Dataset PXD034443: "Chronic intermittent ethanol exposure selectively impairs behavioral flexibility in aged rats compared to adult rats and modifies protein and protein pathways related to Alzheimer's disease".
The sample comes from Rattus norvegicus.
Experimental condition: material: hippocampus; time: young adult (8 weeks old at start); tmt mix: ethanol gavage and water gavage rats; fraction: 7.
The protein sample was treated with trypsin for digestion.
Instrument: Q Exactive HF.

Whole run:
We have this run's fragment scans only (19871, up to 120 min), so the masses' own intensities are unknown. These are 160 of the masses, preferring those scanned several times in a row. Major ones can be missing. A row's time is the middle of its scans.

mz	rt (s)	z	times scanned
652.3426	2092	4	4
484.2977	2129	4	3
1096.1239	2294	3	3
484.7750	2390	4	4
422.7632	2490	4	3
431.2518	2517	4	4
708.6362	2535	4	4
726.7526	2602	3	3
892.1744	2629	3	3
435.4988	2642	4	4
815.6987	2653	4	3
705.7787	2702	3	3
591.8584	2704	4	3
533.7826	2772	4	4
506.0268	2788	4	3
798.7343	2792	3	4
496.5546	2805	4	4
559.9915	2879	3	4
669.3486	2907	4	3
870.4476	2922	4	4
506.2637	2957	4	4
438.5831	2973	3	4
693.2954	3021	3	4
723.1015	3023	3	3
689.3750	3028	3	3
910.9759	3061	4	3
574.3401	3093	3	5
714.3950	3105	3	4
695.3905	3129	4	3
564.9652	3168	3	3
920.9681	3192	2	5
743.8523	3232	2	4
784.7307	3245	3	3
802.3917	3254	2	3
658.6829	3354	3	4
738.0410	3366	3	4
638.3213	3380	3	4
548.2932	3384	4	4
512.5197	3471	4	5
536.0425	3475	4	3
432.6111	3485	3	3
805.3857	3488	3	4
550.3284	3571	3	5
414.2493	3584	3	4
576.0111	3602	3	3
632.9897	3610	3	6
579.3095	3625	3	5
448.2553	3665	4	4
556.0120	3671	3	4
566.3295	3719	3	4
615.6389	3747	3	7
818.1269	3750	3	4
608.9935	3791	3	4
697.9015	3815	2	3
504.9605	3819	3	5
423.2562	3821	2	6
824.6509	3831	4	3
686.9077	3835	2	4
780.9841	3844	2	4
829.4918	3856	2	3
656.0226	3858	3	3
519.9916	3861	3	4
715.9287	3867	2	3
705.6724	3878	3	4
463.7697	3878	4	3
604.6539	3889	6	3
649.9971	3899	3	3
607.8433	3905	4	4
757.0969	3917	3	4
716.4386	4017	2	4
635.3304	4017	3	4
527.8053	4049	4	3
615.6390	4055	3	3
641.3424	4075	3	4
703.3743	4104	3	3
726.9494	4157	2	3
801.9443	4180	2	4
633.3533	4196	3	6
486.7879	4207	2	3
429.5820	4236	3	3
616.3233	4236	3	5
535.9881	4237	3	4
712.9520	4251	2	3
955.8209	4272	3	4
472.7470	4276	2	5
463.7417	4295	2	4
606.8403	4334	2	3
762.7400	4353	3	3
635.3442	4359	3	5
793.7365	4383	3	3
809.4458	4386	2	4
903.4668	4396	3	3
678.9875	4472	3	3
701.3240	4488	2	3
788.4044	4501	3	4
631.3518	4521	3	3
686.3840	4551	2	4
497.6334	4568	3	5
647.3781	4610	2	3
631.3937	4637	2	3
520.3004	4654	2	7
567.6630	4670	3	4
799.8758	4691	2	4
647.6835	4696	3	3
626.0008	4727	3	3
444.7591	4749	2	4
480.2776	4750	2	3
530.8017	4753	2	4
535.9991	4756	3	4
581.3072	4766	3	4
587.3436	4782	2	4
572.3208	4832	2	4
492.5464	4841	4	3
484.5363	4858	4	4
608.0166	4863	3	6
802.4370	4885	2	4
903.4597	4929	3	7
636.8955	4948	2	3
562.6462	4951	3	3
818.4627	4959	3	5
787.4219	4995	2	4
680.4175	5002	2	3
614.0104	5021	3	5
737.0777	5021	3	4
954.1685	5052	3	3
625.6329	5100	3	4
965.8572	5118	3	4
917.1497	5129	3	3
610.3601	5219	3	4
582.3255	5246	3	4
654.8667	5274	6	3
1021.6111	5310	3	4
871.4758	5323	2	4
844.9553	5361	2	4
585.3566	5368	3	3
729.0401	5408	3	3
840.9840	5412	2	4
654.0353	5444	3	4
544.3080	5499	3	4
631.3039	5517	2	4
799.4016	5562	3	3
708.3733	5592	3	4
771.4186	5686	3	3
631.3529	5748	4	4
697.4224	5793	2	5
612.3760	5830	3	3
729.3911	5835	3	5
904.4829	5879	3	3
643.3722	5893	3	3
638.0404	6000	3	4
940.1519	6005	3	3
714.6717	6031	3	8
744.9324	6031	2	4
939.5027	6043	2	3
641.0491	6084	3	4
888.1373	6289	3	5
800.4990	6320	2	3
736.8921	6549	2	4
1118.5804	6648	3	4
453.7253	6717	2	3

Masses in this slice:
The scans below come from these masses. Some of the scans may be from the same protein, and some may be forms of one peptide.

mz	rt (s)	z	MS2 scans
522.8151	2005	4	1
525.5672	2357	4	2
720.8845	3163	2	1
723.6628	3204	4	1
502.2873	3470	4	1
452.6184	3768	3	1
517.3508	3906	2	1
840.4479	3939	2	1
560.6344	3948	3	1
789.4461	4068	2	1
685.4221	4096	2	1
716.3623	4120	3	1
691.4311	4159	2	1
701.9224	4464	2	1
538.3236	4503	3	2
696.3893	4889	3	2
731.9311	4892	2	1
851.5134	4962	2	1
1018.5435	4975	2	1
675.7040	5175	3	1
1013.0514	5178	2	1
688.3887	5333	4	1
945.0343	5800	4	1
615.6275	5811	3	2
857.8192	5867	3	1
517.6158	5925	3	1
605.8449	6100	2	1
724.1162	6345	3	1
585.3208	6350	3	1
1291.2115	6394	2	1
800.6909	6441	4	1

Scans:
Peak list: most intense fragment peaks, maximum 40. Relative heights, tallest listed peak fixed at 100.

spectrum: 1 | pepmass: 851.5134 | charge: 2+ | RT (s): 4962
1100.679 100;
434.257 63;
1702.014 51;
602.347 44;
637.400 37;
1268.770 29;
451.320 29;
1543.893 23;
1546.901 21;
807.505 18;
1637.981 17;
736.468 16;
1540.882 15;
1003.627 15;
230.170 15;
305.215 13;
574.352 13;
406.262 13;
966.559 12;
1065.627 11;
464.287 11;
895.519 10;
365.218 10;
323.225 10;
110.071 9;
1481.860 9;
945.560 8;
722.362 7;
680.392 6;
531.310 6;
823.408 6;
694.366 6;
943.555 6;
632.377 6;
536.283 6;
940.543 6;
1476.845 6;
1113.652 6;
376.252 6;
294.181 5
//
Peak annotations:
| m/z | ion |
|---|---|
| 451.320 | y1 +K(tmtpro) |
| 637.400 | y2 +W |
| 736.468 | y3 +V |
| 807.505 | y4 +A |
| 1003.627 | y6 +PV |
| 1100.679 | y7 +P |
| 1268.770 | y9 +PA |
| 434.257 | b1 +(tmtpro)-E |
| 531.310 | b2 +P |
| 602.347 | b3 +A |
| 895.519 | b6 +PPV |
| 966.559 | b7 +A |
| 1065.627 | b8 +V |
| 406.262 | a1 |
| 574.352 | a3 |
| 1702.014 | precursor |
| 294.181 | int. PPV |
| 365.218 | int. APPV |
| 464.287 | int. PPVAV |
| 305.215 | tag ion |
Shortlist:
1. (tmtpro)-EPAPPVAVWK(tmtpro) 0.99
Source protein: Protocadherin-8 (Pcdh8, D3ZE55)

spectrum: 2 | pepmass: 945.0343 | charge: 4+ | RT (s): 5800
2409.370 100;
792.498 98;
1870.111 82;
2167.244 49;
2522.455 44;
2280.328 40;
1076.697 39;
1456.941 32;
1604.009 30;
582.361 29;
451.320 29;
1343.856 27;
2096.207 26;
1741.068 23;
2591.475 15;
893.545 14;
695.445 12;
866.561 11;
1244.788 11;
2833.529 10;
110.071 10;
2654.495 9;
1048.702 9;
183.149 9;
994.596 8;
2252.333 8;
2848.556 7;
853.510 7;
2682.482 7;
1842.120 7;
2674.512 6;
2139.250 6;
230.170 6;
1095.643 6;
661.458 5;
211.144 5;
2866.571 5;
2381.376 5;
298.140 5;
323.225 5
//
Peak annotations:
| m/z | ion |
|---|---|
| 451.320 | y1 +K(tmtpro) |
| 582.361 | y2 +M |
| 695.445 | y3 +L |
| 792.498 | y4 +P |
| 893.545 | y5 +T |
| 994.596 | y6 +T |
| 1095.643 | y7 +T |
| 866.561 | b2 +(tmtpro)-K(tmtpro)E |
| 1076.697 | b4 +PI |
| 1244.788 | b6 +PA |
| 1343.856 | b7 +V |
| 1456.941 | b8 +I |
| 1604.009 | b9 +F |
| 1741.068 | b10 +H |
| 1870.111 | b11 +E |
| 2096.207 | b13 +PE |
| 2167.244 | b14 +A |
| 2280.328 | b15 +I |
| 2409.370 | b16 +E |
| 2522.455 | b17 +L |
| 2682.482 | b18 +C(cam) |
| 2866.571 | b20-H2O |
| 1048.702 | a4 |
| 1842.120 | a11 |
| 2139.250 | a14 |
| 2252.333 | a15 |
| 2381.376 | a16 |
| 2654.495 | a18 |
| 183.149 | int. PI-CO |
| 211.144 | int. PI |
| 298.140 | int. PEA |
| 110.071 | imm(H) |
Shortlist:
1. (tmtpro)-K(tmtpro)EPIPAVIFHEPEAIELC(cam)TTTPLMK(tmtpro) 0.99
Source protein: PTB-containing, cubilin and LRP1-interacting protein (Pid1, A0A8I6GIZ5)

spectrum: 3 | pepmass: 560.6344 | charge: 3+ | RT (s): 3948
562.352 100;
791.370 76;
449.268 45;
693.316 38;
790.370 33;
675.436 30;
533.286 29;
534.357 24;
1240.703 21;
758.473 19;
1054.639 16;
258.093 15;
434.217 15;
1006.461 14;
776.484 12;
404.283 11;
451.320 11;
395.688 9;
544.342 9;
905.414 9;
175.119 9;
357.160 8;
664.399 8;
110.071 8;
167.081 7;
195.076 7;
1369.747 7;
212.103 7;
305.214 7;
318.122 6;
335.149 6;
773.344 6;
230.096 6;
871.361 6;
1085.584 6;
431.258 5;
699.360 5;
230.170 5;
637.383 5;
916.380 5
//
Peak annotations:
| m/z | ion |
|---|---|
| 175.119 | y1 +R |
| 335.149 | y2 +C(cam) |
| 434.217 | y3 +V |
| 533.286 | y4 +V |
| 693.316 | y5 +C(cam) |
| 790.370 | y6 +P |
| 395.688 | y6++ |
| 449.268 | b2 +(tmtpro)-GS |
| 562.352 | b3 +I |
| 675.436 | b4 +I |
| 776.484 | b5 +T |
| 318.122 | y2-NH3 |
| 773.344 | y6-NH3 |
| 431.258 | b2-H2O |
| 544.342 | b3-H2O |
| 758.473 | b5-H2O |
| 534.357 | a3 |
| 212.103 | int. NP |
| 230.096 | int. PC(cam)-CO |
| 258.093 | int. PC(cam) |
| 357.160 | int. PC(cam)V |
| 305.214 | tag ion |
Shortlist:
1. (tmtpro)-GSIITNPC(cam)VVC(cam)R 0.99
Source protein: DnaJ homolog subfamily A member 3, mitochondrial (Dnaja3, A6K4R9)

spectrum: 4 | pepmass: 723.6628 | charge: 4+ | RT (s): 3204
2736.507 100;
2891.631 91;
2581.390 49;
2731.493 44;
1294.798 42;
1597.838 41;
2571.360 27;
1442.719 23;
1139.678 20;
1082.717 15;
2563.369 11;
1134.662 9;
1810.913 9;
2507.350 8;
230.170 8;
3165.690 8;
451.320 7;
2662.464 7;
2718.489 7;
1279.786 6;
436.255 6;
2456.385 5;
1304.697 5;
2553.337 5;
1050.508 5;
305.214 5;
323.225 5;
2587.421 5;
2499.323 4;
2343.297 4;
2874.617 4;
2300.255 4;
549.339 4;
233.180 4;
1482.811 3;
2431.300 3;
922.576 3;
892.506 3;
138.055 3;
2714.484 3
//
Peak annotations:
| m/z | ion |
|---|---|
| 451.320 | y1 +K(tmtpro) |
| 1082.717 | y4 +AQK(tmtpro) |
| 1294.798 | y6 +PD |
| 2343.297 | y13 |
| 2456.385 | y14 +L |
| 436.255 | b1 +(tmtpro)-M |
| 549.339 | b2 +L |
| 1050.508 | b7 |
| 1482.811 | b8 +K(tmtpro) |
| 1597.838 | b9 +D |
| 2891.631 | precursor |
| 305.214 | tag ion |
Shortlist:
1. (tmtpro)-MLGGEEEK(tmtpro)DPDAQK(tmtpro)K(tmtpro) 0.99
Source protein: Complexin-2 (Cplx2, P84087)

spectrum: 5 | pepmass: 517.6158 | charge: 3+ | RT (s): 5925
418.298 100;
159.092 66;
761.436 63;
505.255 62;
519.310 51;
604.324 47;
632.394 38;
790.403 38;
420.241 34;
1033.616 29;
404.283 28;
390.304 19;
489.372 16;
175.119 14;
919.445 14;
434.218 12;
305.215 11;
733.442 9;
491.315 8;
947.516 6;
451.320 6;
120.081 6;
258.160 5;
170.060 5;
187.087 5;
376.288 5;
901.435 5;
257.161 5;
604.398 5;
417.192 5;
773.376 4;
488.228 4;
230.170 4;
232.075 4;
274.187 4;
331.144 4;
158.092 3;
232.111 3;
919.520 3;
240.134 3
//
Peak annotations:
| m/z | ion |
|---|---|
| 175.119 | y1 +R |
| 274.187 | y2 +V |
| 434.218 | y3 +C(cam) |
| 505.255 | y4 +A |
| 604.324 | y5 +V |
| 790.403 | y6 +W |
| 919.445 | y7 +E |
| 420.241 | b1 +(tmtpro)-D |
| 519.310 | b2 +V |
| 632.394 | b3 +L |
| 761.436 | b4 +E |
| 947.516 | b5 +W |
| 158.092 | y1-NH3 |
| 257.161 | y2-NH3 |
| 417.192 | y3-NH3 |
| 488.228 | y4-NH3 |
| 773.376 | y6-NH3 |
| 901.435 | y7-H2O |
| 491.315 | a2 |
| 604.398 | a3 |
| 733.442 | a4 |
| 919.520 | a5 |
| 232.075 | int. AC(cam) |
| 331.144 | int. VAC(cam) |
| 159.092 | imm(W) |
| 305.215 | tag ion |
Shortlist:
1. (tmtpro)-DVLEWVAC(cam)VR 0.99
Source protein: Prolyl endopeptidase (Prep, O70196)

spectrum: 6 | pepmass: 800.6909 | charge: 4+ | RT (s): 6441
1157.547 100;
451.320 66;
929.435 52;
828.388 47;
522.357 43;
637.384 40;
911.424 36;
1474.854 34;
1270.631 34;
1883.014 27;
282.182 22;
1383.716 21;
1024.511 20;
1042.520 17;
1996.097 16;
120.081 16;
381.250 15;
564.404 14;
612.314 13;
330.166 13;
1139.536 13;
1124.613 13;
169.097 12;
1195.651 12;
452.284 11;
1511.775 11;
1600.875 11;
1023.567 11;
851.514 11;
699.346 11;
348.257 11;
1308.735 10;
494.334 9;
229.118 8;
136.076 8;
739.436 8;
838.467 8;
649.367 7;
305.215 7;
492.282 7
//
Peak annotations:
| m/z | ion |
|---|---|
| 451.320 | y1 +K(tmtpro) |
| 522.357 | y2 +A |
| 637.384 | y3 +D |
| 851.514 | y5 +LT |
| 1023.567 | y7 +GD |
| 1124.613 | y8 +T |
| 1195.651 | y9 +A |
| 1308.735 | y10 +L |
| 452.284 | b1 +(tmtpro)-F |
| 612.314 | b2 +C(cam) |
| 699.346 | b3 +S |
| 828.388 | b4 +E |
| 929.435 | b5 +T |
| 1042.520 | b6 +I |
| 1157.547 | b7 +D |
| 1270.631 | b8 +I |
| 1383.716 | b9 +I |
| 1511.775 | b10 +Q |
| 911.424 | b5-H2O |
| 1024.511 | b6-H2O |
| 1139.536 | b7-H2O |
| 169.097 | int. PA |
| 229.118 | int. ID |
| 282.182 | int. PAL |
| 330.166 | int. TID |
| 381.250 | int. PALV |
| 494.334 | int. PALVL |
| 120.081 | imm(F) |
| 305.215 | tag ion |
Shortlist:
1. (tmtpro)-FC(cam)SETIDIIQPALVLATGDLTDAK(tmtpro) 0.99
Source protein: Transmembrane protein 62 (Tmem62, A0A8I6A4E5)

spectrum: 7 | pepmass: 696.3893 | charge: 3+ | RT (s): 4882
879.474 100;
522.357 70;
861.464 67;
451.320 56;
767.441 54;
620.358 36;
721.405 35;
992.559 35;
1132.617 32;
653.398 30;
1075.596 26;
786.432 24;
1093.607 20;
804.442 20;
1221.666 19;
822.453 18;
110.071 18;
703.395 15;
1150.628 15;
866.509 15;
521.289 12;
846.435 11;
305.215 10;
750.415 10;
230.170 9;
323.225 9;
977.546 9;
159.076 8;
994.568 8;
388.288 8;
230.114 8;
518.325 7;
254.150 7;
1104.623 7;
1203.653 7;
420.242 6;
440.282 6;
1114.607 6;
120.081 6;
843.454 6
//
Peak annotations:
| m/z | ion |
|---|---|
| 451.320 | y1 +K(tmtpro) |
| 522.357 | y2 +A |
| 653.398 | y3 +M |
| 767.441 | y4 +N |
| 866.509 | y5 +V |
| 994.568 | y7 +GA |
| 420.242 | b1 +(tmtpro)-D |
| 521.289 | b2 +T |
| 620.358 | b3 +V |
| 721.405 | b4 +T |
| 822.453 | b5 +T |
| 879.474 | b6 +G |
| 992.559 | b7 +L |
| 1093.607 | b8 +T |
| 1150.628 | b9 +G |
| 1221.666 | b10 +A |
| 750.415 | y4-NH3 |
| 977.546 | y7-NH3 |
| 703.395 | b4-H2O |
| 804.442 | b5-H2O |
| 861.464 | b6-H2O |
| 1075.596 | b8-H2O |
| 1132.617 | b9-H2O |
| 1203.653 | b10-H2O |
| 159.076 | int. TG |
| 230.114 | int. TGA |
| 305.215 | tag ion |
Shortlist:
1. (tmtpro)-DTVTTGLTGAVNMAK(tmtpro) 0.90
Source protein: Perilipin 4 (Plin4, M0R7S5)

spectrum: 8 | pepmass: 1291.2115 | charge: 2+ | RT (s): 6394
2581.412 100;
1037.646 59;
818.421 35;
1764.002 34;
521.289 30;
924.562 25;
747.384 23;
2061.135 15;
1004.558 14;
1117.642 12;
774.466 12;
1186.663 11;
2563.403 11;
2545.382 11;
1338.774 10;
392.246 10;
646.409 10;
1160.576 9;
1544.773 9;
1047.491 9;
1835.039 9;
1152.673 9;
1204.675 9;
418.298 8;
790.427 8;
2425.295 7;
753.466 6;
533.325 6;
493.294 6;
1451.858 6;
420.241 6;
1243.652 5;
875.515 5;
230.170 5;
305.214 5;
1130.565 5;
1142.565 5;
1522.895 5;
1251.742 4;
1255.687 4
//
Peak annotations:
| m/z | ion |
|---|---|
| 924.562 | y9 |
| 1037.646 | y10 +L |
| 1152.673 | y11 +D |
| 1251.742 | y12 +V |
| 1338.774 | y13 +S |
| 1451.858 | y14 +L |
| 1522.895 | y15 +A |
| 1764.002 | y18 +PGS |
| 1835.039 | y19 +A |
| 2061.135 | y21 +PE |
| 392.246 | b1 +(tmtpro)-S |
| 521.289 | b2 +E |
| 747.384 | b4 +PE |
| 818.421 | b5 +A |
| 1130.565 | b9 |
| 1243.652 | b10 +L |
| 1544.773 | b13 +SVD |
| 753.466 | y7-NH3 |
| 493.294 | a2 |
| 790.427 | a5 |
| 2581.412 | precursor |
| 305.214 | tag ion |
Shortlist:
1. (tmtpro)-SEPEAPGSALSVDLPGLLGQLAR 0.99
Source protein: Extended synaptotagmin 2 (Esyt2, A0ABK0L8J3)

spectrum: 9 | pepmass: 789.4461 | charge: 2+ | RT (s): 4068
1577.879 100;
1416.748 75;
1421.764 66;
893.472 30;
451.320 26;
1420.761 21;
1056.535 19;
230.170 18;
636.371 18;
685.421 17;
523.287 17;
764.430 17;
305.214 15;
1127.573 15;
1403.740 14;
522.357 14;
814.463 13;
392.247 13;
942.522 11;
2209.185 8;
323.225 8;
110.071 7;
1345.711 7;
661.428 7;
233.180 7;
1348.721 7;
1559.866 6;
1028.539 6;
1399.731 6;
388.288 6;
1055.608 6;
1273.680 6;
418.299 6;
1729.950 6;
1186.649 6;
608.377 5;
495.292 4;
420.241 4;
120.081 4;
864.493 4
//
Peak annotations:
| m/z | ion |
|---|---|
| 451.320 | y1 +K(tmtpro) |
| 522.357 | y2 +A |
| 685.421 | y3 +Y |
| 814.463 | y4 +E |
| 942.522 | y5 +Q |
| 1055.608 | y6 +L |
| 1186.649 | y7 +M |
| 392.247 | b1 +(tmtpro)-S |
| 523.287 | b2 +M |
| 636.371 | b3 +L |
| 764.430 | b4 +Q |
| 893.472 | b5 +E |
| 1056.535 | b6 +Y |
| 1127.573 | b7 +A |
| 495.292 | a2 |
| 608.377 | a3 |
| 1028.539 | a6 |
| 1577.879 | precursor |
| 305.214 | tag ion |
Shortlist:
1. (tmtpro)-SMLQEYAK(tmtpro) 0.99
Source protein: Exportin-2 (Cse1l, A0ABK0L107)

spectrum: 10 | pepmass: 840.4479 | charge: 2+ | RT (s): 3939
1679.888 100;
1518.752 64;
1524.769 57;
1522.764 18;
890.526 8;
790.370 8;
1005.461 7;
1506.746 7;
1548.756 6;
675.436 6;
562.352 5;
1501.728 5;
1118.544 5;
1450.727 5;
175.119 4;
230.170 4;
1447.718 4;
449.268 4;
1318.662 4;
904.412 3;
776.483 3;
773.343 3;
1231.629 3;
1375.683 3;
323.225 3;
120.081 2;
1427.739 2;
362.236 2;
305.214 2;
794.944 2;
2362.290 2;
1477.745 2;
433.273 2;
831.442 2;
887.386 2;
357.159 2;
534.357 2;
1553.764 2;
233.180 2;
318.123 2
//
Same neutral mass as scan 3, in a different charge state and at about the same time. The peaks in common include that scan's b2, b3, b4, b5, y1 and y6.
Peak annotations:
| m/z | ion |
|---|---|
| 175.119 | y1 +R |
| 790.370 | y6 |
| 904.412 | y7 +N |
| 1005.461 | y8 +T |
| 1118.544 | y9 +I |
| 1231.629 | y10 +I |
| 1318.662 | y11 +S |
| 362.236 | b1 +(tmtpro)-G |
| 449.268 | b2 +S |
| 562.352 | b3 +I |
| 675.436 | b4 +I |
| 776.483 | b5 +T |
| 890.526 | b6 +N |
| 318.123 | y2-NH3 |
| 773.343 | y6-NH3 |
| 887.386 | y7-NH3 |
| 534.357 | a3 |
| 831.442 | precursor-H2O++ |
| 1679.888 | precursor |
| 305.214 | tag ion |
Shortlist:
1. (tmtpro)-GSIITNPC(cam)VVC(cam)R 0.99
Source protein: DnaJ homolog subfamily A member 3, mitochondrial (Dnaja3, A6K4R9)

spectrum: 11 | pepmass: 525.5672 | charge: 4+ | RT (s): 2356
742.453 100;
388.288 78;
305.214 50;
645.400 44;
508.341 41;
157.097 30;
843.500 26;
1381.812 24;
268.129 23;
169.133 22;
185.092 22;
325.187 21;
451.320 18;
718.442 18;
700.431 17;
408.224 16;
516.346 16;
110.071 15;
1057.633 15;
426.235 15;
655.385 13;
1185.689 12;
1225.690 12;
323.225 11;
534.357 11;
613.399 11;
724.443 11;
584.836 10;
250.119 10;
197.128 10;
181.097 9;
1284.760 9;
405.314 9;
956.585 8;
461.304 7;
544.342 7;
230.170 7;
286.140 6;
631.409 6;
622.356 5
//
Peak annotations:
| m/z | ion |
|---|---|
| 451.320 | y1 +K(tmtpro) |
| 508.341 | y2 +G |
| 645.400 | y3 +H |
| 742.453 | y4 +P |
| 843.500 | y5 +T |
| 956.585 | y6 +I |
| 1057.633 | y7 +T |
| 1185.689 | y8 +Q |
| 1284.760 | y9 +V |
| 1381.812 | y10 +P |
| 185.092 | b2 +SP |
| 286.140 | b3 +T |
| 718.442 | b4 +K(tmtpro) |
| 724.443 | y4-H2O |
| 584.836 | y8-NH3++ |
| 268.129 | b3-H2O |
| 700.431 | b4-H2O |
| 157.097 | a2 |
| 169.133 | int. PV-CO |
| 197.128 | int. PV |
| 325.187 | int. PVQ |
| 426.235 | int. PVQT |
| 516.346 | int. TK(tmtpro)-H2O |
| 534.357 | int. TK(tmtpro) |
| 613.399 | int. PTK(tmtpro)-H2O |
| 631.409 | int. PTK(tmtpro) |
| 110.071 | imm(H) |
| 305.214 | tag ion |
Shortlist:
1. SPTK(tmtpro)PVQTITPHGK(tmtpro) 0.99
Source protein: Syntaxin-binding protein 5 (Stxbp5, Q9WU70)

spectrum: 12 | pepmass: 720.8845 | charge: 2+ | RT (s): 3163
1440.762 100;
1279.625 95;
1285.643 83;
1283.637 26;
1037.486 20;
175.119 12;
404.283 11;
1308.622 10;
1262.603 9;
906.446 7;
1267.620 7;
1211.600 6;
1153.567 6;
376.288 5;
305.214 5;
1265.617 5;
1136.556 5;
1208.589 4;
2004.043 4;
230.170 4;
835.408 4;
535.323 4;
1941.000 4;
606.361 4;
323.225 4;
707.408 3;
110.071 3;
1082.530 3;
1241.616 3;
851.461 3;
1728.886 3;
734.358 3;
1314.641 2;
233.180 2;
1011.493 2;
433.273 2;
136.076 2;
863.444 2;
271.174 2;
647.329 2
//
Peak annotations:
| m/z | ion |
|---|---|
| 175.119 | y1 +R |
| 647.329 | y6 |
| 734.358 | y7 +S |
| 835.408 | y8 +T |
| 906.446 | y9 +A |
| 1037.486 | y10 +M |
| 404.283 | b1 +(tmtpro)-V |
| 535.323 | b2 +M |
| 606.361 | b3 +A |
| 707.408 | b4 +T |
| 851.461 | b6 +SG |
| 1011.493 | b7 +C(cam) |
| 1082.530 | b8 +A |
| 1153.567 | b9 +A |
| 271.174 | y2-NH3 |
| 376.288 | a1 |
| 1440.762 | precursor |
| 305.214 | tag ion |
Shortlist:
1. (tmtpro)-VMATSGC(cam)AAIR 0.99
Source protein: CLIP-associating protein 2 (Clasp2, Q99JD4)

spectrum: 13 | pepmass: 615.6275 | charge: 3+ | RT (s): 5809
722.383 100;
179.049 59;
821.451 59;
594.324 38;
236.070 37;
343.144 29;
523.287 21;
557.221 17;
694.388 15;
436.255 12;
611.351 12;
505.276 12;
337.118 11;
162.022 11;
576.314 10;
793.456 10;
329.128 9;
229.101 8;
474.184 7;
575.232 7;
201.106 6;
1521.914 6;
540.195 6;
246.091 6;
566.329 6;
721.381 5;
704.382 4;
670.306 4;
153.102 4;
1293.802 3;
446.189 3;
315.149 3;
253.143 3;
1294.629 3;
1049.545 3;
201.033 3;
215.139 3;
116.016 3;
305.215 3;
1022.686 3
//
Peak annotations:
| m/z | ion |
|---|---|
| 179.049 | y1 +C(cam) |
| 236.070 | y2 +G |
| 337.118 | y3 +T |
| 436.255 | b1 +(tmtpro)-M |
| 523.287 | b2 +S |
| 594.324 | b3 +A |
| 722.383 | b4 +Q |
| 821.451 | b5 +V |
| 1049.545 | b7 +PM |
| 1294.629 | b9 +NM |
| 505.276 | b2-H2O |
| 576.314 | b3-H2O |
| 566.329 | a3 |
| 694.388 | a4 |
| 793.456 | a5 |
| 201.106 | int. PM-CO |
| 215.139 | int. TI |
| 229.101 | int. PM |
| 246.091 | int. MN |
| 343.144 | int. PMN |
| 474.184 | int. PMNM |
| 575.232 | int. PMNMT |
| 305.215 | tag ion |
Shortlist:
1. (tmtpro)-MSAQVPMNMTITGC(cam) 0.99
Source protein: Sidoreflexin (Sfxn1, A0A8I6AC07) (or a close relative)

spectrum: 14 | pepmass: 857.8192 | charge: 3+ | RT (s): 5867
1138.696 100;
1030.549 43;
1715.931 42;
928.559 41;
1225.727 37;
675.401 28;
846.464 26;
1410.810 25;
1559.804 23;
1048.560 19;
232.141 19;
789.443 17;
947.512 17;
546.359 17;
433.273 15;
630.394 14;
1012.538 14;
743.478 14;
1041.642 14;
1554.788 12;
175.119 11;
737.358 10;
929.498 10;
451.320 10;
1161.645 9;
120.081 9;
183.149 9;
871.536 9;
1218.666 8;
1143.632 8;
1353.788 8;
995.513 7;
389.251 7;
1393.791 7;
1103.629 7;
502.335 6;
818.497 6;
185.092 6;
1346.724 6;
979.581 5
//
Peak annotations:
| m/z | ion |
|---|---|
| 175.119 | y1 +R |
| 389.251 | y3 +TI |
| 502.335 | y4 +L |
| 630.394 | y5 +Q |
| 743.478 | y6 +I |
| 871.536 | y7 +Q |
| 928.559 | y8 +G |
| 1041.642 | y9 +L |
| 1138.696 | y10 +P |
| 1225.727 | y11 +S |
| 1353.788 | y12 +Q |
| 1410.810 | y13 +G |
| 433.273 | b1 +(tmtpro)-Q |
| 546.359 | b2 +L |
| 675.401 | b3 +E |
| 789.443 | b4 +N |
| 846.464 | b5 +G |
| 947.512 | b6 +T |
| 1048.560 | b7 +T |
| 1161.645 | b8 +L |
| 1218.666 | b9 +G |
| 1346.724 | b10 +Q |
| 1393.791 | y13-NH3 |
| 929.498 | b6-H2O |
| 1030.549 | b7-H2O |
| 1143.632 | b8-H2O |
| 185.092 | int. SP |
Shortlist:
1. (tmtpro)-QLENGTTLGQSPLGQIQLTIR 0.99
Source protein: Extended synaptotagmin 2 (Esyt2, A0ABK0L8J3)

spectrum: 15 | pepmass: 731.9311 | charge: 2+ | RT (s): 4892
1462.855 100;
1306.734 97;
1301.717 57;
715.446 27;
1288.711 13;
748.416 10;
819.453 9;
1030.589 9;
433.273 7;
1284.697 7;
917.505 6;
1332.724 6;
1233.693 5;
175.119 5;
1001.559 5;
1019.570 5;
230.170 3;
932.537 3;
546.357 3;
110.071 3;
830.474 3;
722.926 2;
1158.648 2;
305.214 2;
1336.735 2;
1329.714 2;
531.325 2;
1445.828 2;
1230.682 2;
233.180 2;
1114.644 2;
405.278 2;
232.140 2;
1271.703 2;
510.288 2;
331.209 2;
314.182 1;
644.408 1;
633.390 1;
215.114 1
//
Peak annotations:
| m/z | ion |
|---|---|
| 175.119 | y1 +R |
| 232.140 | y2 +G |
| 331.209 | y3 +V |
| 531.325 | y5 +SI |
| 644.408 | y6 +I |
| 715.446 | y7 +A |
| 830.474 | y8 +D |
| 917.505 | y9 +S |
| 1030.589 | y10 +L |
| 433.273 | b1 +(tmtpro)-Q |
| 546.357 | b2 +L |
| 633.390 | b3 +S |
| 748.416 | b4 +D |
| 819.453 | b5 +A |
| 932.537 | b6 +I |
| 1019.570 | b7 +S |
| 215.114 | y2-NH3 |
| 314.182 | y3-NH3 |
| 1001.559 | b7-H2O |
| 1114.644 | b8-H2O |
| 405.278 | a1 |
| 722.926 | precursor-H2O++ |
| 1462.855 | precursor |
| 305.214 | tag ion |
Shortlist:
1. (tmtpro)-QLSDAISIVGR 0.99
Source protein: Exportin-2 (Cse1l, A0ABK0L107)

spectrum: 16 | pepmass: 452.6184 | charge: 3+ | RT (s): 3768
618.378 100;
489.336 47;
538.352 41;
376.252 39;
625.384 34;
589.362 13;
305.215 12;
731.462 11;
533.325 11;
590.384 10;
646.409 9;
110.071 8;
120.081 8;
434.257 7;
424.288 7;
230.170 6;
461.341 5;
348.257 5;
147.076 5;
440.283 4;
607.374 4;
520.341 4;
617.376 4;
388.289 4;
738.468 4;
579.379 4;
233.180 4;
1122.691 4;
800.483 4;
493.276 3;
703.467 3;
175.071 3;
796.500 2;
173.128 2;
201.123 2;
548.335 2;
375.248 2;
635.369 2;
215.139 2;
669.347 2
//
Peak annotations:
| m/z | ion |
|---|---|
| 538.352 | y2 +SK(tmtpro) |
| 625.384 | y3 +S |
| 738.468 | y4 +L |
| 434.257 | y5++ +E |
| 376.252 | b1 +(tmtpro)-A |
| 489.336 | b2 +I |
| 618.378 | b3 +E |
| 731.462 | b4 +L |
| 520.341 | y2-H2O |
| 607.374 | y3-H2O |
| 800.483 | b5-H2O |
| 348.257 | a1 |
| 461.341 | a2 |
| 590.384 | a3 |
| 703.467 | a4 |
| 147.076 | int. SS-CO |
| 173.128 | int. LS-CO |
| 175.071 | int. SS |
| 201.123 | int. LS |
| 305.215 | tag ion |
Shortlist:
1. (tmtpro)-AIELSSK(tmtpro) 0.99
Source protein: Syntaxin-binding protein 5 (Stxbp5, Q9WU70)

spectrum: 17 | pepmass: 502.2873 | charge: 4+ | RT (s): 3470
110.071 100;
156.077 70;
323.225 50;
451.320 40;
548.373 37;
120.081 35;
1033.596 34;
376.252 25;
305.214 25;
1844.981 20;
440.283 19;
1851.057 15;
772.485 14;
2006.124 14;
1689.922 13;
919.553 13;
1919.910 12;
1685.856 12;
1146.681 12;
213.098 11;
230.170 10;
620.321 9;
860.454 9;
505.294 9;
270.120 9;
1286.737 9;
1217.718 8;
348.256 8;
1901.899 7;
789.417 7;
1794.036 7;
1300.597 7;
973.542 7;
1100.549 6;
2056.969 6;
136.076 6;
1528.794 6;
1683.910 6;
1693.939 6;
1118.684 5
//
Peak annotations: no ion series assigned
Shortlist: not identified

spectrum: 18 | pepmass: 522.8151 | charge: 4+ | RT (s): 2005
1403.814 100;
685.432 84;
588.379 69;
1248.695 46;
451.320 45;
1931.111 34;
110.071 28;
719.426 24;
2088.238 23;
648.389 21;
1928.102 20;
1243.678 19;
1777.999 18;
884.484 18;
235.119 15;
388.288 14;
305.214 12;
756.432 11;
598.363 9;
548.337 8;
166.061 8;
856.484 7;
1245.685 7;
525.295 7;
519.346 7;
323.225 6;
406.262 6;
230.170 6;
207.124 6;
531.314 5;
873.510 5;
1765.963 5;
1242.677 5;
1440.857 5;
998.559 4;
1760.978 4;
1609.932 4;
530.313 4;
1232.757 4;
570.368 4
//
Peak annotations:
| m/z | ion |
|---|---|
| 451.320 | y1 +K(tmtpro) |
| 588.379 | y2 +H |
| 685.432 | y3 +P |
| 1232.757 | y5 +K(tmtpro)D |
| 1440.857 | y7 +AH |
| 406.262 | b1 +(tmtpro)-T |
| 519.346 | b2 +L |
| 648.389 | b3 +E |
| 719.426 | b4 +A |
| 856.484 | b5 +H |
| 1403.814 | b7 +K(tmtpro)D |
| 570.368 | y2-H2O |
| 2088.238 | precursor |
| 207.124 | int. PH-CO |
| 235.119 | int. PH |
| 548.337 | int. K(tmtpro)D |
| 756.432 | int. AHK(tmtpro)D |
| 110.071 | imm(H) |
| 305.214 | tag ion |
Shortlist:
1. (tmtpro)-TLEAHK(tmtpro)DPHK(tmtpro) 0.99
Source protein: CLIP-associating protein 2 (Clasp2, Q99JD4)

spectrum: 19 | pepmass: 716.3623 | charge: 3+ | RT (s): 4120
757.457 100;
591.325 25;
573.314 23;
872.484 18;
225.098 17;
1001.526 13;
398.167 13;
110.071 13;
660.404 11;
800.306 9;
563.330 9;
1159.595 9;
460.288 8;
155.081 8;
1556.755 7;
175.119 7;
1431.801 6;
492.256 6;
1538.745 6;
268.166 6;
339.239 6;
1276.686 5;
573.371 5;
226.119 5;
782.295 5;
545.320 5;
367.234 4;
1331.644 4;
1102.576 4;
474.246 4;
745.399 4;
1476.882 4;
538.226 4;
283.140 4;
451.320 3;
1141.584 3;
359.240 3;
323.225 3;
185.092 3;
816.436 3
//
Peak annotations:
| m/z | ion |
|---|---|
| 175.119 | y1 +R |
| 359.240 | y3 +AL |
| 460.288 | y4 +T |
| 573.371 | y5 +L |
| 660.404 | y6 +S |
| 757.457 | y7 +P |
| 872.484 | y8 +D |
| 1001.526 | y9 +E |
| 1102.576 | y10 +T |
| 1159.595 | y11 +G |
| 1331.644 | y13 +GD |
| 1556.755 | y16 +PGA |
| 225.098 | b2 +HS |
| 492.256 | b5 +PLG |
| 591.325 | b6 +V |
| 745.399 | b8 +PG |
| 816.436 | b9 +A |
| 1141.584 | y11-H2O |
| 1538.745 | y16-H2O |
| 474.246 | b5-H2O |
| 573.314 | b6-H2O |
| 563.330 | a6 |
| 155.081 | int. PG |
| 185.092 | int. SP |
| 226.119 | int. PGA |
| 268.166 | int. PLG |
| 283.140 | int. PGAG |
| 367.234 | int. PLGV |
| 398.167 | int. PGAGD |
| 110.071 | imm(H) |
Shortlist:
1. HSPLGVPGAGDGTEDPSLTALR 0.99
Source protein: Palmdelphin (Palmd, Q4KM62)

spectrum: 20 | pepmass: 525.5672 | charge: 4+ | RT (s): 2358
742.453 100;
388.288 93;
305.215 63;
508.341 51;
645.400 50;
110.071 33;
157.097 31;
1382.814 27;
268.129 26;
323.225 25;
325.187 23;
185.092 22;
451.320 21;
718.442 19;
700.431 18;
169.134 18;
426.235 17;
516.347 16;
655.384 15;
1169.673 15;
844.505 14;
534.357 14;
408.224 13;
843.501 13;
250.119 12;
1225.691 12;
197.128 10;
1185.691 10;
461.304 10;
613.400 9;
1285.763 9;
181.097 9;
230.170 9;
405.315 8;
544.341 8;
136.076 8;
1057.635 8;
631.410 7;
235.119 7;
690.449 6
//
The same precursor as scan 11 and at about the same time. The peaks in common include that scan's b4, y1, y2, y3, y4, y5, y7 and y8.
Peak annotations:
| m/z | ion |
|---|---|
| 451.320 | y1 +K(tmtpro) |
| 508.341 | y2 +G |
| 645.400 | y3 +H |
| 742.453 | y4 +P |
| 843.501 | y5 +T |
| 1057.635 | y7 +TI |
| 1185.691 | y8 +Q |
| 185.092 | b2 +SP |
| 718.442 | b4 +TK(tmtpro) |
| 268.129 | b3-H2O |
| 700.431 | b4-H2O |
| 157.097 | a2 |
| 690.449 | a4 |
| 169.134 | int. PV-CO |
| 197.128 | int. PV |
| 235.119 | int. PH |
| 325.187 | int. PVQ |
| 426.235 | int. PVQT |
| 516.347 | int. TK(tmtpro)-H2O |
| 534.357 | int. TK(tmtpro) |
| 613.400 | int. PTK(tmtpro)-H2O |
| 631.410 | int. PTK(tmtpro) |
| 110.071 | imm(H) |
| 305.215 | tag ion |
| 844.505 | y5 M+1 |
Shortlist:
1. SPTK(tmtpro)PVQTITPHGK(tmtpro) 0.99
Source protein: Syntaxin-binding protein 5 (Stxbp5, Q9WU70)

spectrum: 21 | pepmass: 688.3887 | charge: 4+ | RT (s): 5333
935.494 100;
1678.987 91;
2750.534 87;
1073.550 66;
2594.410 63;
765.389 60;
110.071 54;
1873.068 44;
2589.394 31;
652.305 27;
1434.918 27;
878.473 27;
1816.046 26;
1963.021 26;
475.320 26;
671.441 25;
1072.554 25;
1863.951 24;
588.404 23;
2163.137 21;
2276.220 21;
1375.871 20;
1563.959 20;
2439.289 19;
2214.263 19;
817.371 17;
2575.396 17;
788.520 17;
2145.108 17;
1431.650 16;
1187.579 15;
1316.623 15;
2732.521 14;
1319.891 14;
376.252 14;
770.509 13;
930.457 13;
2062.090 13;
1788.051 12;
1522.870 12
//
Peak annotations:
| m/z | ion |
|---|---|
| 652.305 | y5 |
| 765.389 | y6 +L |
| 878.473 | y7 +I |
| 935.494 | y8 +G |
| 1072.554 | y9 +H |
| 1187.579 | y10 +D |
| 1316.623 | y11 +E |
| 1431.650 | y12 +D |
| 1863.951 | y13 +K(tmtpro) |
| 1963.021 | y14 +V |
| 2062.090 | y15 +V |
| 2163.137 | y16 +T |
| 2276.220 | y17 +L |
| 376.252 | b1 +(tmtpro)-A |
| 475.320 | b2 +V |
| 588.404 | b3 +L |
| 788.520 | b5 +TV |
| 1319.891 | b7 +VK(tmtpro) |
| 1434.918 | b8 +D |
| 1563.959 | b9 +E |
| 1678.987 | b10 +D |
| 1816.046 | b11 +H |
| 1873.068 | b12 +G |
| 2214.263 | b15 +ILD |
| 2145.108 | y16-H2O |
| 1073.550 | y16-NH3++ |
| 671.441 | b4-H2O |
| 770.509 | b5-H2O |
| 1788.051 | a11 |
| 2750.534 | precursor |
| 110.071 | imm(H) |
Shortlist:
1. (tmtpro)-AVLTVVK(tmtpro)DEDHGILDQFSR 0.99
Source protein: A-kinase anchor protein 2 (Akap2, Q5U301)

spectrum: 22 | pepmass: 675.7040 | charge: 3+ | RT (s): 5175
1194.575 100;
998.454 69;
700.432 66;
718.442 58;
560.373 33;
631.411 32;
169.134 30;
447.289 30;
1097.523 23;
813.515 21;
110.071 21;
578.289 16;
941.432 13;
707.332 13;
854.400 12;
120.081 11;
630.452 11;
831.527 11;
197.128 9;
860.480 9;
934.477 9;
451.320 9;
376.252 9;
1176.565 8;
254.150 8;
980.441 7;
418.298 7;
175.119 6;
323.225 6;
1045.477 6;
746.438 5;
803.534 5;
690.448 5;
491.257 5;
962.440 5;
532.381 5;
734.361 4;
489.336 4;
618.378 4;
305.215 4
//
Peak annotations:
| m/z | ion |
|---|---|
| 175.119 | y1 +R |
| 491.257 | y5 |
| 578.289 | y6 +S |
| 707.332 | y7 +E |
| 854.400 | y8 +F |
| 941.432 | y9 +S |
| 998.454 | y10 +G |
| 1097.523 | y11 +V |
| 1194.575 | y12 +P |
| 376.252 | b1 +(tmtpro)-A |
| 447.289 | b2 +A |
| 560.373 | b3 +I |
| 631.411 | b4 +A |
| 718.442 | b5 +S |
| 831.527 | b6 +I |
| 980.441 | y10-H2O |
| 1176.565 | y12-H2O |
| 700.432 | b5-H2O |
| 813.515 | b6-H2O |
| 532.381 | a3 |
| 690.448 | a5 |
| 803.534 | a6 |
| 169.134 | int. PV-CO |
| 197.128 | int. PV |
| 254.150 | int. PVG |
| 120.081 | imm(F) |
| 305.215 | tag ion |
Shortlist:
1. (tmtpro)-AAIASIPVGSFESGTTGR 0.99
Source protein: Protein capicua homolog (Cic, A0A8I6APH0)

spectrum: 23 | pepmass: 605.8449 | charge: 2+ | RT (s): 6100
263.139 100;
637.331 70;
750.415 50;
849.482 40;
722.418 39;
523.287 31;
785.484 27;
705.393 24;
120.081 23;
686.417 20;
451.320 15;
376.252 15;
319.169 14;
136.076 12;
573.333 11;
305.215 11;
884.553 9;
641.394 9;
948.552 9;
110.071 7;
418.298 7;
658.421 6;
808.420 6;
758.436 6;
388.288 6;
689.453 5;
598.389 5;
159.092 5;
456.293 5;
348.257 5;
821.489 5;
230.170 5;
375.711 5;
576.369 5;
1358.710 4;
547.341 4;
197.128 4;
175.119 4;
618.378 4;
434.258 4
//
Peak annotations:
| m/z | ion |
|---|---|
| 263.139 | y2 +PF |
| 376.252 | b1 +(tmtpro)-A |
| 523.287 | b2 +M(ox) |
| 637.331 | b3 +N |
| 750.415 | b4 +I |
| 849.482 | b5 +V |
| 948.552 | b6 +V |
| 573.333 | b3-CH4SO |
| 686.417 | b4-CH4SO |
| 785.484 | b5-CH4SO |
| 884.553 | b6-CH4SO |
| 348.257 | a1 |
| 722.418 | a4 |
| 821.489 | a5 |
| 197.128 | int. VP |
| 120.081 | imm(F) |
| 305.215 | tag ion |
Shortlist:
1. (tmtpro)-AM(ox)NIVVPF 0.99
Source protein: Iron-sulfur clusters transporter ABCB7, mitochondrial (Abcb7, Q704E8)

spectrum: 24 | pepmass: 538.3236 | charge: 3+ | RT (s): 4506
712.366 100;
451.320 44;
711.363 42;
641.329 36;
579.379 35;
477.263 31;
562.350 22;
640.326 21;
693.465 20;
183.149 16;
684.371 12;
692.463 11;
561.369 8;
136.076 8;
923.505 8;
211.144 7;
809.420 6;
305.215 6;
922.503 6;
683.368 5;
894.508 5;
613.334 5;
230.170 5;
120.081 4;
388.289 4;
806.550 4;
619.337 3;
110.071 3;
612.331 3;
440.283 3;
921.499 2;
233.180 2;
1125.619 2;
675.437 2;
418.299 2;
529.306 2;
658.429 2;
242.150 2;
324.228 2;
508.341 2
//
Peak annotations:
| m/z | ion |
|---|---|
| 451.320 | y1 +K(tmtpro) |
| 579.379 | y2 +Q |
| 692.463 | y3 +L |
| 477.263 | b2 +(tmtpro)-GD |
| 640.326 | b3 +Y |
| 711.363 | b4 +A |
| 921.499 | b6 +PI |
| 561.369 | y2-H2O |
| 562.350 | y2-NH3 |
| 675.437 | y3-NH3 |
| 612.331 | a3 |
| 683.368 | a4 |
| 183.149 | int. PI-CO |
| 211.144 | int. PI |
| 242.150 | int. LQ |
| 324.228 | int. PIL |
| 136.076 | imm(Y) |
| 305.215 | tag ion |
Shortlist:
1. (tmtpro)-GDYAPILQK(tmtpro) 0.99
Source protein: Dipeptidyl peptidase 3 (Dpp3, O55096)

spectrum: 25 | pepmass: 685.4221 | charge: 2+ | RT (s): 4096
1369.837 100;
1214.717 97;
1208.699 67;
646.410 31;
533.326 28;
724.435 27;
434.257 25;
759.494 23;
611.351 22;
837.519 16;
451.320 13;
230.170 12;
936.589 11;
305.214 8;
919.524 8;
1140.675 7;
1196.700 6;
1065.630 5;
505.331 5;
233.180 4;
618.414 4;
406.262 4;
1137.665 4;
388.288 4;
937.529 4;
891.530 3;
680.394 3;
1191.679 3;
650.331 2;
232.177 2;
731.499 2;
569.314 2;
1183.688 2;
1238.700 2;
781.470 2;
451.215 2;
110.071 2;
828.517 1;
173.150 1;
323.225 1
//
Peak annotations:
| m/z | ion |
|---|---|
| 451.320 | y1 +K(tmtpro) |
| 724.435 | y4 +AAM |
| 837.519 | y5 +I |
| 936.589 | y6 +V |
| 434.257 | b1 +(tmtpro)-E |
| 533.326 | b2 +V |
| 646.410 | b3 +I |
| 919.524 | b6 +AAM |
| 406.262 | a1 |
| 505.331 | a2 |
| 618.414 | a3 |
| 891.530 | a6 |
| 1369.837 | precursor |
| 305.214 | tag ion |
Shortlist:
1. (tmtpro)-EVIAAMK(tmtpro) 0.90
Source protein: Olfactory receptor family 4 subfamily D member 5 (Or4d5, D3ZLT4)

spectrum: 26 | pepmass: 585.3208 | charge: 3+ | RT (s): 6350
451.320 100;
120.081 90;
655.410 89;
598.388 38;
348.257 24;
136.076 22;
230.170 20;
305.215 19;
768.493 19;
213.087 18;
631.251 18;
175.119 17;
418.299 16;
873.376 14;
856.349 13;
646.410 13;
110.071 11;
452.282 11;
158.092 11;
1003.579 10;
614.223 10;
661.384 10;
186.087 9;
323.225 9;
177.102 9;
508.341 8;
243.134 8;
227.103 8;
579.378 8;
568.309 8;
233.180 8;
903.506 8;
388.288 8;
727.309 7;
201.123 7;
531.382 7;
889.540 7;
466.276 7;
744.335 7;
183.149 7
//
Peak annotations:
| m/z | ion |
|---|---|
| 451.320 | y1 +K(tmtpro) |
| 598.388 | y2 +F |
| 655.410 | y3 +G |
| 768.493 | y4 +L |
| 186.087 | b2 +NA |
| 631.251 | b6 |
| 744.335 | b7 +L |
| 873.376 | b8 +E |
| 614.223 | b6-NH3 |
| 727.309 | b7-NH3 |
| 856.349 | b8-NH3 |
| 158.092 | a2 |
| 243.134 | int. LE |
| 120.081 | imm(F) |
| 305.215 | tag ion |
Shortlist:
1. NAAENMLEILGFK(tmtpro) 0.99
Source protein: Double-stranded RNA-binding protein Staufen homolog 1 (Stau1, Q66HP4)

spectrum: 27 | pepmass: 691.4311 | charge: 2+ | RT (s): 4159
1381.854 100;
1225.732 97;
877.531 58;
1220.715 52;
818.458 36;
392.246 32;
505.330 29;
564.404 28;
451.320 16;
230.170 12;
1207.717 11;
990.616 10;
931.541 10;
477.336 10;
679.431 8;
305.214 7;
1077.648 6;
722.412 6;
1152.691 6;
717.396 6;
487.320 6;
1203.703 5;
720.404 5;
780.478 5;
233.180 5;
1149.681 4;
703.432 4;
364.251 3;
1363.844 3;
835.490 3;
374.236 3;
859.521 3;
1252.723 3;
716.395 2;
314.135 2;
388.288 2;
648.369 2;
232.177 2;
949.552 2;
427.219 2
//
Peak annotations:
| m/z | ion |
|---|---|
| 451.320 | y1 +K(tmtpro) |
| 564.404 | y2 +L |
| 679.431 | y3 +D |
| 780.478 | y4 +T |
| 877.531 | y5 +P |
| 990.616 | y6 +L |
| 392.246 | b1 +(tmtpro)-S |
| 505.330 | b2 +L |
| 703.432 | b4 +PT |
| 818.458 | b5 +D |
| 931.541 | b6 +L |
| 859.521 | y5-H2O |
| 487.320 | b2-H2O |
| 364.251 | a1 |
| 477.336 | a2 |
| 1381.854 | precursor |
| 314.135 | int. PTD |
| 427.219 | int. LPTD |
| 305.214 | tag ion |
Shortlist:
1. (tmtpro)-SLPTDLK(tmtpro) 0.99
Source protein: Syntaxin-binding protein 5 (Stxbp5, Q9WU70)

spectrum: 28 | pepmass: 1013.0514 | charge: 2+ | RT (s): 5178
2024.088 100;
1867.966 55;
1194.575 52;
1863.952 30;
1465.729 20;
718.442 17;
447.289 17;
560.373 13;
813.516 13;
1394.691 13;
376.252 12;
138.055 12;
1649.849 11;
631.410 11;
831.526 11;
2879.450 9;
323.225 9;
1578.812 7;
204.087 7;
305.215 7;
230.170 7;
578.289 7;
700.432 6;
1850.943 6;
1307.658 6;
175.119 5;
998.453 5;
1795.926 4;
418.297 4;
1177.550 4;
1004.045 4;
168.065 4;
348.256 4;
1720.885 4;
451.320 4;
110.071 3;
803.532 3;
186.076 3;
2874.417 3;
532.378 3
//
The same neutral mass as scan 22, in a different charge state and at about the same time. The peaks in common include that scan's b3, b4, b5, b6, y1, y6, y10 and y12.
Peak annotations:
| m/z | ion |
|---|---|
| 175.119 | y1 +R |
| 578.289 | y6 |
| 998.453 | y10 |
| 1194.575 | y12 +PV |
| 1307.658 | y13 +I |
| 1394.691 | y14 +S |
| 1465.729 | y15 +A |
| 1578.812 | y16 +I |
| 1649.849 | y17 +A |
| 376.252 | b1 +(tmtpro)-A |
| 447.289 | b2 +A |
| 560.373 | b3 +I |
| 631.410 | b4 +A |
| 718.442 | b5 +S |
| 831.526 | b6 +I |
| 1177.550 | y12-NH3 |
| 700.432 | b5-H2O |
| 813.516 | b6-H2O |
| 348.256 | a1 |
| 532.378 | a3 |
| 803.532 | a6 |
| 1004.045 | precursor-H2O++ |
| 305.215 | tag ion |
Shortlist:
1. (tmtpro)-AAIASIPVGSFESGTTGR 0.99
Source protein: Protein capicua homolog (Cic, A0A8I6APH0)

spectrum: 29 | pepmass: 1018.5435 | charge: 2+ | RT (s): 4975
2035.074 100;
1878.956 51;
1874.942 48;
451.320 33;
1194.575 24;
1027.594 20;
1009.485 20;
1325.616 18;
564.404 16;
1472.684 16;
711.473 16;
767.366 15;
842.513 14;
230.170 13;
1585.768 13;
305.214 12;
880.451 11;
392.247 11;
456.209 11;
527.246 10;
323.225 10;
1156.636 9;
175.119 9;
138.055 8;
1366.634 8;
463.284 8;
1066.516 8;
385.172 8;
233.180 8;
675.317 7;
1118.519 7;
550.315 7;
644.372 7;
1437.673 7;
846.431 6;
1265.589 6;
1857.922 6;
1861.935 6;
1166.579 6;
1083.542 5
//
Peak annotations:
| m/z | ion |
|---|---|
| 451.320 | y1 +K(tmtpro) |
| 564.404 | y2 +L |
| 711.473 | y3 +F |
| 842.513 | y4 +M |
| 1027.594 | y6 +GQ |
| 1156.636 | y7 +E |
| 392.247 | b1 +(tmtpro)-S |
| 463.284 | b2 +A |
| 550.315 | b3 +S |
| 767.366 | b5 +GC(cam) |
| 880.451 | b6 +L |
| 1009.485 | b7 +E |
| 1066.516 | b8 +G |
| 1194.575 | b9 +Q |
| 1325.616 | b10 +M |
| 1472.684 | b11 +F |
| 1585.768 | b12 +L |
| 1166.579 | a9 |
| 305.214 | tag ion |
Shortlist:
1. (tmtpro)-SASGC(cam)LEGQMFLK(tmtpro) 0.99
Source protein: Procathepsin L (Ctsl, P07154)

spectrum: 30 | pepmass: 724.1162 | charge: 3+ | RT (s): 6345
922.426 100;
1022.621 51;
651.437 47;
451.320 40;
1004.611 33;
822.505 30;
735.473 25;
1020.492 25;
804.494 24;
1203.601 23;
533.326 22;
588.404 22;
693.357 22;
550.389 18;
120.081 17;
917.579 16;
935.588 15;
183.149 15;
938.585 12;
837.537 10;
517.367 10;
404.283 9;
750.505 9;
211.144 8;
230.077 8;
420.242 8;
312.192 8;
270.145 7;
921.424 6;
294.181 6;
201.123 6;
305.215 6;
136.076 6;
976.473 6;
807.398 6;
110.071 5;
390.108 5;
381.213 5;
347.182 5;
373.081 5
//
Peak annotations:
| m/z | ion |
|---|---|
| 451.320 | y1 +K(tmtpro) |
| 550.389 | y2 +V |
| 651.437 | y3 +T |
| 750.505 | y4 +V |
| 837.537 | y5 +S |
| 938.585 | y6 +T |
| 404.283 | b1 +(tmtpro)-V |
| 517.367 | b2 +L |
| 588.404 | b3 +A |
| 735.473 | b4 +F |
| 822.505 | b5 +S |
| 935.588 | b6 +L |
| 1022.621 | b7 +S |
| 804.494 | b5-H2O |
| 917.579 | b6-H2O |
| 1004.611 | b7-H2O |
| 183.149 | int. PI-CO |
| 201.123 | int. SL |
| 211.144 | int. PI |
| 294.181 | int. PIT-H2O |
| 312.192 | int. PIT |
| 120.081 | imm(F) |
| 305.215 | tag ion |
Shortlist:
1. (tmtpro)-VLAFSLSPITSVTVK(tmtpro) 0.99
Source protein: Transmembrane protein 62 (Tmem62, A0A8I6A4E5)

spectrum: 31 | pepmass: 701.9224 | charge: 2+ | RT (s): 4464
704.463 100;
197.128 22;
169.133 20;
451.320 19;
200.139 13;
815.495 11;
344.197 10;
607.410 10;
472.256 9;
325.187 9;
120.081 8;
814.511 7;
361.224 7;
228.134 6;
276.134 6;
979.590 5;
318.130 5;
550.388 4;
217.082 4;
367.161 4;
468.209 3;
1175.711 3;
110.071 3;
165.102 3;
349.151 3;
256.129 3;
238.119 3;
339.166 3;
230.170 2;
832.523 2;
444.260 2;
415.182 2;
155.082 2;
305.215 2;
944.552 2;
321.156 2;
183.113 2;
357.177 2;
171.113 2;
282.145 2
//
Peak annotations:
| m/z | ion |
|---|---|
| 451.320 | y1 +K(tmtpro) |
| 550.388 | y2 +V |
| 607.410 | y3 +G |
| 704.463 | y4 +P |
| 832.523 | y5 +Q |
| 979.590 | y6 +F |
| 1175.711 | y8 +PV |
| 228.134 | b2 +NL |
| 325.187 | b3 +P |
| 815.495 | y5-NH3 |
| 200.139 | a2 |
| 155.082 | int. PG |
| 169.133 | int. PV-CO |
| 197.128 | int. PV |
| 276.134 | int. FQ |
| 344.197 | int. PVF |
| 472.256 | int. PVFQ |
| 120.081 | imm(F) |
| 305.215 | tag ion |
Shortlist:
1. NLPVFQPGVK(tmtpro) 0.99
Source protein: Exocyst complex component 7 (Exoc7, O54922)

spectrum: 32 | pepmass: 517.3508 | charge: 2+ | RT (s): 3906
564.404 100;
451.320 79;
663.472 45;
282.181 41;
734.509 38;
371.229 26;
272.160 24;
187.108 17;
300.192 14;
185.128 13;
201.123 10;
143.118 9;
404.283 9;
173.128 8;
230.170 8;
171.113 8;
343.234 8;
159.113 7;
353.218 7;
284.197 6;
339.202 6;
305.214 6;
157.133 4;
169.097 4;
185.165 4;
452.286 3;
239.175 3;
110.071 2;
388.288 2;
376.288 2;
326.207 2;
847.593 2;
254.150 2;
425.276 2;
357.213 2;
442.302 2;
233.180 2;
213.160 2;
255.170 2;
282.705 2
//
Peak annotations: no ion series assigned
Shortlist: no reliable match

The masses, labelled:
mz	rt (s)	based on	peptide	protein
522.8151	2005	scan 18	(tmtpro)-TLEAHK(tmtpro)DPHK(tmtpro)	Clasp2
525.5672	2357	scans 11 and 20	SPTK(tmtpro)PVQTITPHGK(tmtpro)	Stxbp5
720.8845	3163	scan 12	(tmtpro)-VMATSGC(cam)AAIR	Clasp2
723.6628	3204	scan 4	(tmtpro)-MLGGEEEK(tmtpro)DPDAQK(tmtpro)K(tmtpro)	Cplx2
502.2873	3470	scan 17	not assigned	-
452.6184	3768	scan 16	(tmtpro)-AIELSSK(tmtpro)	Stxbp5
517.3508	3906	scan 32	not assigned	-
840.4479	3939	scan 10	(tmtpro)-GSIITNPC(cam)VVC(cam)R	Dnaja3
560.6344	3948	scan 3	(tmtpro)-GSIITNPC(cam)VVC(cam)R	Dnaja3
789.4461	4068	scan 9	(tmtpro)-SMLQEYAK(tmtpro)	Cse1l
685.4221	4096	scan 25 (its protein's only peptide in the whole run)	(tmtpro)-EVIAAMK(tmtpro)	Or4d5 (rests on one peptide)
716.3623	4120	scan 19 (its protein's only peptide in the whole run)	HSPLGVPGAGDGTEDPSLTALR	Palmd (rests on one peptide)
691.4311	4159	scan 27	(tmtpro)-SLPTDLK(tmtpro)	Stxbp5
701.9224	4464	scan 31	NLPVFQPGVK(tmtpro)	Exoc7
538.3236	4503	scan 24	(tmtpro)-GDYAPILQK(tmtpro)	Dpp3
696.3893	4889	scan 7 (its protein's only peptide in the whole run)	(tmtpro)-DTVTTGLTGAVNMAK(tmtpro)	Plin4 (rests on one peptide)
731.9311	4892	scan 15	(tmtpro)-QLSDAISIVGR	Cse1l
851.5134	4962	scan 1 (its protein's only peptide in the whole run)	(tmtpro)-EPAPPVAVWK(tmtpro)	Pcdh8 (rests on one peptide)
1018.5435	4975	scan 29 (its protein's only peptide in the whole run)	(tmtpro)-SASGC(cam)LEGQMFLK(tmtpro)	Ctsl (rests on one peptide)
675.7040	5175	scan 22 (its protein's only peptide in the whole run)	(tmtpro)-AAIASIPVGSFESGTTGR	Cic (rests on one peptide)
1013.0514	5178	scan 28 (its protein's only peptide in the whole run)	(tmtpro)-AAIASIPVGSFESGTTGR	Cic (rests on one peptide)
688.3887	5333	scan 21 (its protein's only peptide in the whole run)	(tmtpro)-AVLTVVK(tmtpro)DEDHGILDQFSR	Akap2 (rests on one peptide)
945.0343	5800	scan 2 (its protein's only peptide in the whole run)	(tmtpro)-K(tmtpro)EPIPAVIFHEPEAIELC(cam)TTTPLMK(tmtpro)	Pid1 (rests on one peptide)
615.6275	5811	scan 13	(tmtpro)-MSAQVPMNMTITGC(cam)	Sfxn1 (or a close relative)
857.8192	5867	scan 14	(tmtpro)-QLENGTTLGQSPLGQIQLTIR	Esyt2
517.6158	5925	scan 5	(tmtpro)-DVLEWVAC(cam)VR	Prep
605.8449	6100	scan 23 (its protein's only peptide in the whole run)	(tmtpro)-AM(ox)NIVVPF	Abcb7 (rests on one peptide)
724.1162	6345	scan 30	(tmtpro)-VLAFSLSPITSVTVK(tmtpro)	Tmem62
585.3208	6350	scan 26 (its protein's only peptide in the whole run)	NAAENMLEILGFK(tmtpro)	Stau1 (rests on one peptide)
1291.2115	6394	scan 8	(tmtpro)-SEPEAPGSALSVDLPGLLGQLAR	Esyt2
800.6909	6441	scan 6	(tmtpro)-FC(cam)SETIDIIQPALVLATGDLTDAK(tmtpro)	Tmem62

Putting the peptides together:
- Scans 6 and 30: 2 peptides of Transmembrane protein 62 (Tmem62, A0A8I6A4E5). These scans cover residues 158-181 and 419-433 of its 720 residues.
- Scans 8 and 14: 2 peptides of Extended synaptotagmin 2 (Esyt2, A0ABK0L8J3). These scans cover residues 20-42 and 754-774 of its 900 residues.
- Scans 9 and 15: 2 peptides of Exportin-2 (Cse1l, A0ABK0L107). These scans cover residues 110-120 and 411-418 of its 978 residues.
- Scans 11, 16, 20 and 27: 3 peptides of Syntaxin-binding protein 5 (Stxbp5, Q9WU70). These scans cover residues 187-193, 269-282 and 760-766 of its 1152 residues.
- Scans 12 and 18: 2 peptides of CLIP-associating protein 2 (Clasp2, Q99JD4). These scans cover residues 198-208 and 1140-1149 of its 1286 residues.